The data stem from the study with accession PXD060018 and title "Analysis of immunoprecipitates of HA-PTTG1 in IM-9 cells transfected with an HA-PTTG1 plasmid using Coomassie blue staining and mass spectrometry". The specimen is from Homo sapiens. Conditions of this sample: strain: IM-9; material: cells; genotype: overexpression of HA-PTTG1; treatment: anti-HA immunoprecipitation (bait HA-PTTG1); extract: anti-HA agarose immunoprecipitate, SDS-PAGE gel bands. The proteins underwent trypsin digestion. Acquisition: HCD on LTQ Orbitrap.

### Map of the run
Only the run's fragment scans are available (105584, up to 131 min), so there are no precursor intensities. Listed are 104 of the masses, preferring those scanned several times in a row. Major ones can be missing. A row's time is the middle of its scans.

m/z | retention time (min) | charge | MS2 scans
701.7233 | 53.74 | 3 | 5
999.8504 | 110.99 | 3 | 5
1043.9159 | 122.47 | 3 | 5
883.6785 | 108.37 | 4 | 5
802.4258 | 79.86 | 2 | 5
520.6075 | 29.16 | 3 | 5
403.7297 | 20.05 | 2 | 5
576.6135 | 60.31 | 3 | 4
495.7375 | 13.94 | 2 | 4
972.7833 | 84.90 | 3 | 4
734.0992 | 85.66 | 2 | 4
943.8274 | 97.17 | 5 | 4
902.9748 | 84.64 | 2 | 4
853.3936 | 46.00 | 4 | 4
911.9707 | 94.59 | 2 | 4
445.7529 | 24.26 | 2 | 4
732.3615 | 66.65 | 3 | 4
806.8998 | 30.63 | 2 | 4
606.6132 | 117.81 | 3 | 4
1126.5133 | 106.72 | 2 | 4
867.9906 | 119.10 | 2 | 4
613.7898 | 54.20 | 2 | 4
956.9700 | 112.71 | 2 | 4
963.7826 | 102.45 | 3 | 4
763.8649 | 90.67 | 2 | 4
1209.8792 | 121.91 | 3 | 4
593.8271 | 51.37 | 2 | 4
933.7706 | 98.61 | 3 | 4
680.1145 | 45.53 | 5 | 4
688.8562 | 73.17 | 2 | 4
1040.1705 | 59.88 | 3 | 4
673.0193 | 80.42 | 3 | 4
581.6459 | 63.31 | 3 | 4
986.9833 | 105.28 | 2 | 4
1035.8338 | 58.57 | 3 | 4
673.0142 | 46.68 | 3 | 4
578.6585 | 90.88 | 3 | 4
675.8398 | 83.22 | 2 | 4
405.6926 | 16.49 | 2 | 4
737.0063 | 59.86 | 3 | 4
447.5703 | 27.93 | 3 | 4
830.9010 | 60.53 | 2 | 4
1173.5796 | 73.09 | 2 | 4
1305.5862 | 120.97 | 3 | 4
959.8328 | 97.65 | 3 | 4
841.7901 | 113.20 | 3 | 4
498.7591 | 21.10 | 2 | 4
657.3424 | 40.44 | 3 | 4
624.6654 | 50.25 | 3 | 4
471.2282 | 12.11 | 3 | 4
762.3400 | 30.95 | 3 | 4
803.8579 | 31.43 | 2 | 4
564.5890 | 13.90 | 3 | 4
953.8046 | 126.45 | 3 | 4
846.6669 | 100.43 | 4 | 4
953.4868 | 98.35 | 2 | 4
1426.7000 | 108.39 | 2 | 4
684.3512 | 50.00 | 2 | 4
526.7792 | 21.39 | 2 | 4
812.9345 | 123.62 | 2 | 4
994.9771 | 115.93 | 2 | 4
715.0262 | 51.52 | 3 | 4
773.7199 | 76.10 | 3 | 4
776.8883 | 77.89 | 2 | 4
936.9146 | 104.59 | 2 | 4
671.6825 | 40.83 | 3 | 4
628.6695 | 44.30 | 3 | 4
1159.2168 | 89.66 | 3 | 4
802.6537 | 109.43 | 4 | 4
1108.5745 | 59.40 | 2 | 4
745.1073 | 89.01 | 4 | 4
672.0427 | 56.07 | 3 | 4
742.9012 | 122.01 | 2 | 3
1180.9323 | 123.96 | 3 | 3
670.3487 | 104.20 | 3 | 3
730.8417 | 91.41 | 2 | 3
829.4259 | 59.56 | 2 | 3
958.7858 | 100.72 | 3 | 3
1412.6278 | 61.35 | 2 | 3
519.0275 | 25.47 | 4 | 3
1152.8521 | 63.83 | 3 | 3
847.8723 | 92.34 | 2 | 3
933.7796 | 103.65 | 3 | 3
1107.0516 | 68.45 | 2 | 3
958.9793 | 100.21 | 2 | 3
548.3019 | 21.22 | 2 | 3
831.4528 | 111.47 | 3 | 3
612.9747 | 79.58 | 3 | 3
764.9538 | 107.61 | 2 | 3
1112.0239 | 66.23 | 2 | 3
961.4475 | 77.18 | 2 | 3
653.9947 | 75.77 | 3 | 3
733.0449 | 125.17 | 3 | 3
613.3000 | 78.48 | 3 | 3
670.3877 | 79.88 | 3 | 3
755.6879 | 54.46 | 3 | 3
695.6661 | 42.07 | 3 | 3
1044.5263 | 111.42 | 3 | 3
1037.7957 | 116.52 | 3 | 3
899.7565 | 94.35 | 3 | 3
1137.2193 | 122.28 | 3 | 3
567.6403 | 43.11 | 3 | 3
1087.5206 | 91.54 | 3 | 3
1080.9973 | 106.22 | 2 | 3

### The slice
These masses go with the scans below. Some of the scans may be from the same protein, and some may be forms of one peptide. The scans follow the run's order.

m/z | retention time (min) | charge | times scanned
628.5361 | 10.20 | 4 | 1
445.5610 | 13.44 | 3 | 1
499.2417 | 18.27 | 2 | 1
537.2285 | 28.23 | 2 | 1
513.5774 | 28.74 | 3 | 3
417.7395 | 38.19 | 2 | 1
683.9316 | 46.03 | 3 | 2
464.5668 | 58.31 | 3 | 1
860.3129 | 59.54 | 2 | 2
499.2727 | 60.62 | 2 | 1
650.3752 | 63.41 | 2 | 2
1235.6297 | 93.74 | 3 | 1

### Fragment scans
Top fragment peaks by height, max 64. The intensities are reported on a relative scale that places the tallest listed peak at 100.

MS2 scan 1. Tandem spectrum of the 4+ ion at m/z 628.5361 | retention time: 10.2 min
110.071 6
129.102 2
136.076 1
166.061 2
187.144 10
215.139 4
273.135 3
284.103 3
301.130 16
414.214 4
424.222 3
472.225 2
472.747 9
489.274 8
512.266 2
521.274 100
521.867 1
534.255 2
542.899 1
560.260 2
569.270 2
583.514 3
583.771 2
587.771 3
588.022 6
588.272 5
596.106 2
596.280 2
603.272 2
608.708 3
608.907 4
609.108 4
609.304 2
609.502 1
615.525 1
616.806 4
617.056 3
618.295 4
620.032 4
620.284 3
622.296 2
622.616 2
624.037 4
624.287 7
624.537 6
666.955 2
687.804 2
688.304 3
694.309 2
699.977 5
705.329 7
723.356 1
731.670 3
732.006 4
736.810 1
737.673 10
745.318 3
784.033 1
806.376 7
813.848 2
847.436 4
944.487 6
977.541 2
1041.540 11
Leading candidate: YHLVDKEHDSAEGSHTSGQSNGR - high, 90%
Source protein: Protein argonaute-2 (AGO2, Q9UKV8)
Ion assignments: y6 (618.295); y7 (705.329); y8 (806.376); y9++ (472.225); y14++ (687.804); y15++ (745.318); y16++ (813.848); y16+++ (542.899); y19+++ (666.955); y20+++ (699.977); y21+++ (737.673); y22++++ (587.771); b2 (301.130); b3 (414.214); b9++ (569.270); y7-NH3 (688.304); y15-NH3++ (736.810); b9-H2O++ (560.260); a2 (273.135); parent-H2O++++ (624.037); imm(H) (110.071); imm(Y) (136.076); y22++++ iso1 (588.022); y22++++ iso2 (588.272); parent-H2O++++ iso1 (624.287); parent-H2O++++ iso2 (624.537)

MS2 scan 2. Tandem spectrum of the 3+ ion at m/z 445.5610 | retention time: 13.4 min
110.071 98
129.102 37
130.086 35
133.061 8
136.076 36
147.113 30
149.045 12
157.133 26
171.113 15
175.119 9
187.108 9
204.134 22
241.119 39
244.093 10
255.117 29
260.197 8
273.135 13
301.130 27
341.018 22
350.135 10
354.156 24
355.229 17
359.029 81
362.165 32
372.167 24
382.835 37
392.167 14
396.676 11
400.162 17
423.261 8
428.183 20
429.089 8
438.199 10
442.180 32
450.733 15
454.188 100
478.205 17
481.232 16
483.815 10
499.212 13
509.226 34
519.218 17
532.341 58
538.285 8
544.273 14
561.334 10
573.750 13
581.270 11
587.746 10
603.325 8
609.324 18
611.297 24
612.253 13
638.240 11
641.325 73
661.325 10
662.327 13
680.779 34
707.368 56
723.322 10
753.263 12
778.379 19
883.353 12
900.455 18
Leading candidate: LGADVTHPPAGDGK - very high, 99%
Source protein: Protein argonaute-2 (AGO2, Q9UKV8) (or a close relative)
Ion assignments: y1 (147.113); y2 (204.134); y6 (544.273); y7 (641.325); y8 (778.379); y13++ (611.297); b2 (171.113); y1-H2O (129.102); y1-NH3 (130.086); y2-NH3 (187.108); GAD internal (244.093); PPAGD internal (438.199); imm(H) (110.071)

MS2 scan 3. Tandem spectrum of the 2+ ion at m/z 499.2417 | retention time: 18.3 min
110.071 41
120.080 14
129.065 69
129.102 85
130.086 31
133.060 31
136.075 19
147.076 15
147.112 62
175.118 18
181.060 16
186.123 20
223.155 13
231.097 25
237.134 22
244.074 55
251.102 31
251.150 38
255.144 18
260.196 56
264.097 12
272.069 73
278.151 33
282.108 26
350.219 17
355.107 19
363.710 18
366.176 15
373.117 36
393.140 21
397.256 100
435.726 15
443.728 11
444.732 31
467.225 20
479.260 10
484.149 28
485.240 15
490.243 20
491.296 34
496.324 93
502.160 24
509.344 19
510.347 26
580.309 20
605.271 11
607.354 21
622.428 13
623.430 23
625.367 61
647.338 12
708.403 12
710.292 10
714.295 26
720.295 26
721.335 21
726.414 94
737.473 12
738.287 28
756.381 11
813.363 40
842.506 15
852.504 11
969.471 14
Leading candidate: [Gln->pyro-Glu]-QC[Carbamidomethyl]TEVHLK - very high, 99%
Source protein: Protein argonaute-2 (AGO2, Q9UKV8)
Ion assignments: y1 (147.112); y2 (260.196); y3 (397.256); y4 (496.324); y5 (625.367); y6 (726.414); y6++ (363.710); y7++ (443.728); b2 (272.069); b3 (373.117); b4 (502.160); b6 (738.287); y1-H2O (129.102); y1-NH3 (130.086); y5-H2O (607.354); y6-H2O (708.403); b3-H2O (355.107); b4-H2O (484.149); a2 (244.074); a6 (710.292); HL-CO internal (223.155); TE internal (231.097); VH internal (237.134); HL internal (251.150); VHL internal (350.219); EVH internal (366.176); TEVH internal (467.225); EVHL internal (479.260); imm(H) (110.071)

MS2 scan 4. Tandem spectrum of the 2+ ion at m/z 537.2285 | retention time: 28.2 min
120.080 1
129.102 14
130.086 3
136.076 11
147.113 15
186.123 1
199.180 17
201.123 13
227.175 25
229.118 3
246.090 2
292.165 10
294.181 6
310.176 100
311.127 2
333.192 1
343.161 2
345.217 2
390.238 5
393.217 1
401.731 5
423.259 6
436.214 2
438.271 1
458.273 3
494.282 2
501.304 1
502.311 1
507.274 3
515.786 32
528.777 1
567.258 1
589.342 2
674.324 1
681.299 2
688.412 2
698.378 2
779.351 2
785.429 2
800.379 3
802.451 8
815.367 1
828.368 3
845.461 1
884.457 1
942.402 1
Leading candidate: MNFNMSSSR - high, 90%
Source protein: RNA-binding motif protein, X chromosome (RBMX, P38159) (or a close relative)
Ion assignments: y4 (436.214); y5 (567.258); y6 (681.299); y7 (828.368); y8 (942.402); b2 (246.090); imm(F) (120.080)

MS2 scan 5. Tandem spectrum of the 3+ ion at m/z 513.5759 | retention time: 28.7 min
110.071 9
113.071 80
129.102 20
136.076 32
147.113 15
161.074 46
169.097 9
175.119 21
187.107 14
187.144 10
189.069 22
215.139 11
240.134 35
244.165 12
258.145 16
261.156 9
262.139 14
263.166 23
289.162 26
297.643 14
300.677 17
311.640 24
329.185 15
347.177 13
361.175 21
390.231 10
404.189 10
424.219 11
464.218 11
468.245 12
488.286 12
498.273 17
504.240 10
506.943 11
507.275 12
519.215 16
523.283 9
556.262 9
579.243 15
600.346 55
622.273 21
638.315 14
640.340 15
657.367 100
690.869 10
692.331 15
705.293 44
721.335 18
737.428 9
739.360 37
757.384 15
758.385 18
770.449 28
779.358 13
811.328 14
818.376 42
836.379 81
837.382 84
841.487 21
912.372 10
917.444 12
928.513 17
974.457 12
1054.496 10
Leading candidate: PSHYHVLWDDNR - very high, 99%
Source protein: Protein argonaute-2 (AGO2, Q9UKV8)
Ion assignments: y1 (175.119); y2 (289.162); y3 (404.189); y4 (519.215); y5 (705.293); y6 (818.376); y7 (917.444); y8 (1054.496); b5 (622.273); b5++ (311.640); b6 (721.335); b6++ (361.175); imm(H) (110.071); imm(Y) (136.076)

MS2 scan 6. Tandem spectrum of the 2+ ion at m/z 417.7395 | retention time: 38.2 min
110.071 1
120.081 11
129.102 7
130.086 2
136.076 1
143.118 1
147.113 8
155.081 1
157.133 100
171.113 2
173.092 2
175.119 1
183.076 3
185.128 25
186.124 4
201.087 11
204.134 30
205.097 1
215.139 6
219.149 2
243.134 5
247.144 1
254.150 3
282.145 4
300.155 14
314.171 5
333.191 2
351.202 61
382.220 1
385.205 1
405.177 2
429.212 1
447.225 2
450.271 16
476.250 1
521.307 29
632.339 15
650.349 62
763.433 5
Leading candidate: ALEAVFGK - very high, 99%
Source protein: RNA-binding motif protein, X chromosome (RBMX, P38159)
Ion assignments: y1 (147.113); y2 (204.134); y3 (351.202); y4 (450.271); y5 (521.307); y6 (650.349); y7 (763.433); y7++ (382.220); b2 (185.128); b3 (314.171); b4 (385.205); y1-H2O (129.102); y1-NH3 (130.086); y2-H2O (186.124); y3-H2O (333.191); y6-H2O (632.339); a2 (157.133); AV-CO internal (143.118); AV internal (171.113); EA-CO internal (173.092); EA-H2O internal (183.076); EA internal (201.087); FG internal (205.097); LE-CO internal (215.139); VF-CO internal (219.149); LE internal (243.134); VF internal (247.144); EAV-H2O internal (282.145); EAV internal (300.155); EAVF internal (447.225); imm(F) (120.081)

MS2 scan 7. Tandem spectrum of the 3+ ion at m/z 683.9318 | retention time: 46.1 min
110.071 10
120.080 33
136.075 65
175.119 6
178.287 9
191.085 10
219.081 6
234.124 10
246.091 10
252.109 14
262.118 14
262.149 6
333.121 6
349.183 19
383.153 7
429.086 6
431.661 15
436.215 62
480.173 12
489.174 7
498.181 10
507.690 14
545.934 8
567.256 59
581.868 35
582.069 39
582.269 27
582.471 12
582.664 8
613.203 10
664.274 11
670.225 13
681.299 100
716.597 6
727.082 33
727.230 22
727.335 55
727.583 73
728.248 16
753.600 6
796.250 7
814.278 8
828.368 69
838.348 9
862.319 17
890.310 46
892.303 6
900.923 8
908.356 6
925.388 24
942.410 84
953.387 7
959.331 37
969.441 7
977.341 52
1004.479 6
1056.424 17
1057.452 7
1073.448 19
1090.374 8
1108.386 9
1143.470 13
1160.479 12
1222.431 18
Compared with scan 4, the neutral mass is about 976.33 Da heavier. The peaks in common include scan 4's y4, y5, y6, y7 and y8. Shifted by that mass: that scan's b2 to 1222.431 (b12 here).
Leading candidate: GGHMDDGGYSMNFNMSSSR - very high, 99%
Source protein: RNA-binding motif protein, X chromosome (RBMX, P38159) (or a close relative)
Ion assignments: y1 (175.119); y2 (262.149); y3 (349.183); y4 (436.215); y5 (567.256); y6 (681.299); y7 (828.368); y8 (942.410); y9 (1073.448); y10 (1160.479); b3 (252.109); b4 (383.153); b5 (498.181); b6 (613.203); b7 (670.225); b9 (890.310); b10 (977.341); b10++ (489.174); b11 (1108.386); b12 (1222.431); y6-NH3 (664.274); y8-NH3 (925.388); y9-NH3 (1056.424); b10-H2O (959.331); b11-H2O (1090.374); a9 (862.319); SM-CO internal (191.085); SM internal (219.081); NF-CO internal (234.124); MN internal (246.091); NF internal (262.118); SMN internal (333.121); imm(H) (110.071); imm(F) (120.080); imm(Y) (136.075)

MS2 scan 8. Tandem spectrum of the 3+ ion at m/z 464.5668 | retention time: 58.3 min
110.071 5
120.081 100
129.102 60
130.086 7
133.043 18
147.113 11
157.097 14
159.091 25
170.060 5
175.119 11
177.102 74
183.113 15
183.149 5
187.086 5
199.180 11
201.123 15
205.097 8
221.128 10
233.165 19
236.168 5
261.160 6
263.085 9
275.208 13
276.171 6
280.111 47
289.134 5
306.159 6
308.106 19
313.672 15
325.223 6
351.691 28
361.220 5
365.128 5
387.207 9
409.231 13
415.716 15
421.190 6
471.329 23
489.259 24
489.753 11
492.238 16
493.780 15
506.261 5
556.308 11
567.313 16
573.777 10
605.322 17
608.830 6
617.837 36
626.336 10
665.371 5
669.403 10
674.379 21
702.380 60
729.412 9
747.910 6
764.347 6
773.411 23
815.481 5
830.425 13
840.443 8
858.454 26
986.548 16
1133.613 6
Leading candidate: EVWFGFHQSVR - high, 85%; else other - very low, 15%
Source protein: Protein argonaute-2 (AGO2, Q9UKV8) (or a close relative)
Ion assignments: y1 (175.119); y3 (361.220); y5 (626.336); y5++ (313.672); y6 (773.411); y6++ (387.207); y7 (830.425); y7++ (415.716); y9-NH3++ (573.777); a2 (201.123); imm(H) (110.071); imm(F) (120.081); imm(W) (159.091)

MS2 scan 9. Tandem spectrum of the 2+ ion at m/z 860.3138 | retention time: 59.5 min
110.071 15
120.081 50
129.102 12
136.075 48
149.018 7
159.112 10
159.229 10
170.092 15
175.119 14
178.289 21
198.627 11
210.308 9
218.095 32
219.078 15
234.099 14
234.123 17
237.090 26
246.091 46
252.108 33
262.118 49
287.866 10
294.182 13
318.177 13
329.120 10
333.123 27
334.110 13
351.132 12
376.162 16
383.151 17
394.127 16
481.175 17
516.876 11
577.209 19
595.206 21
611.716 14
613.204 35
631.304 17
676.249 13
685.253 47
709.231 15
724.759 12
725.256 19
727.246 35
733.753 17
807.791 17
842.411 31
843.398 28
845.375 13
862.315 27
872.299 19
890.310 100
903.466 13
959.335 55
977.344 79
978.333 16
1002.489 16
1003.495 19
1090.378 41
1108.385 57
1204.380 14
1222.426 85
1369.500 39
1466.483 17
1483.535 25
Compared with scan 7, the neutral mass is about 330.16 Da lighter. Recurring here: that scan's b3, b4, b6, b9, b10, b11 and b12. Shifted by that mass: that scan's y5 to 237.090 (y2 here), y6 to 351.132 (y3 here).
Leading candidate: GGHMDDGGYSMNFNMS - very high, 99%
Source protein: RNA-binding motif protein, X chromosome (RBMX, P38159) (or a close relative)
Ion assignments: y2 (237.090); y3 (351.132); b3 (252.108); b4 (383.151); b6 (613.204); b8 (727.246); b9 (890.310); b10 (977.344); b11 (1108.385); b12 (1222.426); b12++ (611.716); b13 (1369.500); b13++ (685.253); b14 (1483.535); b15++ (807.791); y2-H2O (219.078); y3-H2O (333.123); y3-NH3 (334.110); y4-NH3 (481.175); b3-H2O (234.099); b8-H2O (709.231); b9-H2O (872.299); b10-H2O (959.335); b11-H2O (1090.378); b13-H2O++ (676.249); b14-NH3++ (733.753); a9 (862.315); MN-CO internal (218.095); NF-CO internal (234.123); MN internal (246.091); NF internal (262.118); NFN internal (376.162); imm(H) (110.071); imm(F) (120.081); imm(Y) (136.075)

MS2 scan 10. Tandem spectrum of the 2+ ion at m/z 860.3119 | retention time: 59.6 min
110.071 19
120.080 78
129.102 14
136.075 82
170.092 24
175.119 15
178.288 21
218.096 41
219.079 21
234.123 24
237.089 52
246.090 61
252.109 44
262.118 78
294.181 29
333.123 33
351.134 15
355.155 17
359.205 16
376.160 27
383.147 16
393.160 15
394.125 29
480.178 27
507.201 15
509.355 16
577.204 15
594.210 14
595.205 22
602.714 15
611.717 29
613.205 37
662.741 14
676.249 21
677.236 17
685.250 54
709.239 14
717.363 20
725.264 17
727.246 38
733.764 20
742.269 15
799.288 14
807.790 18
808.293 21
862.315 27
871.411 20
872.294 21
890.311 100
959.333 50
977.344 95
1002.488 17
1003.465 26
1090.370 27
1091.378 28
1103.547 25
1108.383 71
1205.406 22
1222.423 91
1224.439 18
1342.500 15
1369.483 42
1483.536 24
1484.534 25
The same precursor as scan 9 and at about the same time. Recurring here: that scan's b12, b12++, b13, b13++, b14, b15++, y2 and y3.
Leading candidate: GGHMDDGGYSMNFNMS - very high, 99%
Source protein: RNA-binding motif protein, X chromosome (RBMX, P38159) (or a close relative)
Ion assignments: y2 (237.089); y3 (351.134); b3 (252.109); b4 (383.147); b6 (613.205); b8 (727.246); b9 (890.311); b10 (977.344); b11 (1108.383); b12 (1222.423); b12++ (611.717); b13 (1369.483); b13++ (685.250); b14 (1483.536); b14++ (742.269); b15++ (807.790); y2-H2O (219.079); y3-H2O (333.123); y6-H2O (725.264); b8-H2O (709.239); b9-H2O (872.294); b10-H2O (959.333); b11-H2O (1090.370); b12-NH3 (1205.406); b12-H2O++ (602.714); b13-H2O++ (676.249); b14-NH3++ (733.764); b15-NH3++ (799.288); a4 (355.155); a9 (862.315); MN-CO internal (218.096); NF-CO internal (234.123); MN internal (246.090); NF internal (262.118); NFN internal (376.160); MNF internal (393.160); MNFN internal (507.201); imm(H) (110.071); imm(F) (120.080); imm(Y) (136.075); b15++ iso1 (808.293); b11-H2O iso1 (1091.378); b14 iso1 (1484.534)

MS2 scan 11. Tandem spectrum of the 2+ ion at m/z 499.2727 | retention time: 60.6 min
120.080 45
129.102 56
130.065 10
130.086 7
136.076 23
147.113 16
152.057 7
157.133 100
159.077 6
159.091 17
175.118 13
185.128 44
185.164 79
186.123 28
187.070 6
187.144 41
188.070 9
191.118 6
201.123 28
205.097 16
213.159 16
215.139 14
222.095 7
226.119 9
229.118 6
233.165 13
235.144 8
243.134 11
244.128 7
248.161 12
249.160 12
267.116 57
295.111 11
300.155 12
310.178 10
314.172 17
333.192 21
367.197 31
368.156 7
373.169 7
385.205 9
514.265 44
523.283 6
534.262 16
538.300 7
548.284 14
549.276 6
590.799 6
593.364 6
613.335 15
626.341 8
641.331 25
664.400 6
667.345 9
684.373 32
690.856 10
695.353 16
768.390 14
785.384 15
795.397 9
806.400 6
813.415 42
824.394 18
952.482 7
Relative to scan 6, this peptide measures about 163.07 Da heavier. Shared peaks include that scan's b2, b3 and b4. Moved by the same mass: that scan's y1 to 310.178 (y2 here), y2 to 367.197 (y3 here), y3 to 514.265 (y4 here), y4 to 613.335 (y5 here), y5 to 684.373 (y6 here).
Leading candidate: ALEAVFGKY - very high, 99%
Source protein: RNA-binding motif protein, X chromosome (RBMX, P38159)
Ion assignments: y2 (310.178); y3 (367.197); y4 (514.265); y5 (613.335); y6 (684.373); y7 (813.415); b2 (185.128); b3 (314.172); b4 (385.205); y6-NH3 (667.345); y7-H2O (795.397); a2 (157.133); EAV internal (300.155); FGK internal (333.192); imm(F) (120.080); imm(Y) (136.076)

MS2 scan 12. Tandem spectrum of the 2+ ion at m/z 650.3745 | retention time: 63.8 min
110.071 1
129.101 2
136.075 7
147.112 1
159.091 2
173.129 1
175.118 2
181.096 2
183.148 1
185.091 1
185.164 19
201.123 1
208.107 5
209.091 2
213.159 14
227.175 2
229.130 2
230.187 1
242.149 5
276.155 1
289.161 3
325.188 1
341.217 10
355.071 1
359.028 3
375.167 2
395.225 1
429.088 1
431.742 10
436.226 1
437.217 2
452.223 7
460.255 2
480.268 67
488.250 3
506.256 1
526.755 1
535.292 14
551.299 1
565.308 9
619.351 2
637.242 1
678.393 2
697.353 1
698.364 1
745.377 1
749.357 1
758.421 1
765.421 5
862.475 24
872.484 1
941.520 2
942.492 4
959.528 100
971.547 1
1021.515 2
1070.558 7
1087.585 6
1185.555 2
Leading candidate: VLQPPSILYGGR - very high, 99%
Source protein: Protein argonaute-2 (AGO2, Q9UKV8)
Ion assignments: y1 (175.118); y3 (289.161); y4 (452.223); y5 (565.308); y6 (678.393); y7 (765.421); y8 (862.475); y8++ (431.742); y9 (959.528); y9++ (480.268); y10 (1087.585); b2 (213.159); b3 (341.217); y9-H2O (941.520); y9-NH3 (942.492); y10-NH3 (1070.558); y10-H2O++ (535.292); a2 (185.164); SI-CO internal (173.129); PS internal (185.091); SI internal (201.123); IL internal (227.175); LQ internal (242.149); PPSI internal (395.225); imm(Y) (136.075)

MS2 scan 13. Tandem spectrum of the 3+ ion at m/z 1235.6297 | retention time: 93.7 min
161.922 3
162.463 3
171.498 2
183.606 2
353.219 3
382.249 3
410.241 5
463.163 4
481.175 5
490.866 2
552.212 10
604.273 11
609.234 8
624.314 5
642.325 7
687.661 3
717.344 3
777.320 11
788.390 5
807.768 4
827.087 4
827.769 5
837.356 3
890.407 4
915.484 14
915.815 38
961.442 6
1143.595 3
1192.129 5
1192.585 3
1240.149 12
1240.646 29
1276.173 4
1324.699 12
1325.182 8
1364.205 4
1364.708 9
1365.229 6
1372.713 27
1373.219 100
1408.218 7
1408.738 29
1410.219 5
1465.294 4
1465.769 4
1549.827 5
Leading candidate: [Acetyl]-MYSGAGPALAPPAPPPPIQGYAFKPPPRPDFGTSGR - high, 90%
Source protein: Protein argonaute-2 (AGO2, Q9UKV8)
Ion assignments: y6 (624.314); y12++ (642.325); y23++ (1240.149); y26++ (1372.713); y27++ (1408.218); b4 (481.175); b5 (552.212); b6 (609.234); b8 (777.320); b9 (890.407); b10 (961.442); y26-NH3++ (1364.205); b4-H2O (463.163); PALA internal (353.219); y23++ iso1 (1240.646); y26-NH3++ iso1 (1364.708)

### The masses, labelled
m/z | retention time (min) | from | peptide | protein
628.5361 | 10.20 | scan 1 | YHLVDKEHDSAEGSHTSGQSNGR | AGO2
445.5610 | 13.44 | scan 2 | LGADVTHPPAGDGK | AGO2 (or a close relative)
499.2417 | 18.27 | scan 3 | [Gln->pyro-Glu]-QC[Carbamidomethyl]TEVHLK | AGO2
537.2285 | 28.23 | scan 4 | MNFNMSSSR | RBMX (or a close relative)
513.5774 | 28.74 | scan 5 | PSHYHVLWDDNR | AGO2
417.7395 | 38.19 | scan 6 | ALEAVFGK | RBMX
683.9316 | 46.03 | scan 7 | GGHMDDGGYSMNFNMSSSR | RBMX (or a close relative)
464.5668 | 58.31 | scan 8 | EVWFGFHQSVR | AGO2 (or a close relative)
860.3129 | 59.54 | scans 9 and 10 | GGHMDDGGYSMNFNMS | RBMX (or a close relative)
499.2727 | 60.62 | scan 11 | ALEAVFGKY | RBMX
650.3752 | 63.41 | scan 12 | VLQPPSILYGGR | AGO2
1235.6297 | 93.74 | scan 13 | [Acetyl]-MYSGAGPALAPPAPPPPIQGYAFKPPPRPDFGTSGR | AGO2

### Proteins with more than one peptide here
- Scans 1, 2, 3, 5, 8, 12 and 13: 7 peptides of Protein argonaute-2 (AGO2, Q9UKV8). These scans cover residues 1-36, 197-207, 412-423, 461-468, 594-607, 762-773 and 815-837 of its 859 residues. 2 of the peptides could also come from a close relative.
- Scans 4, 6, 7, 9, 10 and 11: 5 peptides of RNA-binding motif protein, X chromosome (RBMX, P38159). These scans cover residues 23-31 and 126-144 of its 391 residues. 3 of the peptides could also come from a close relative.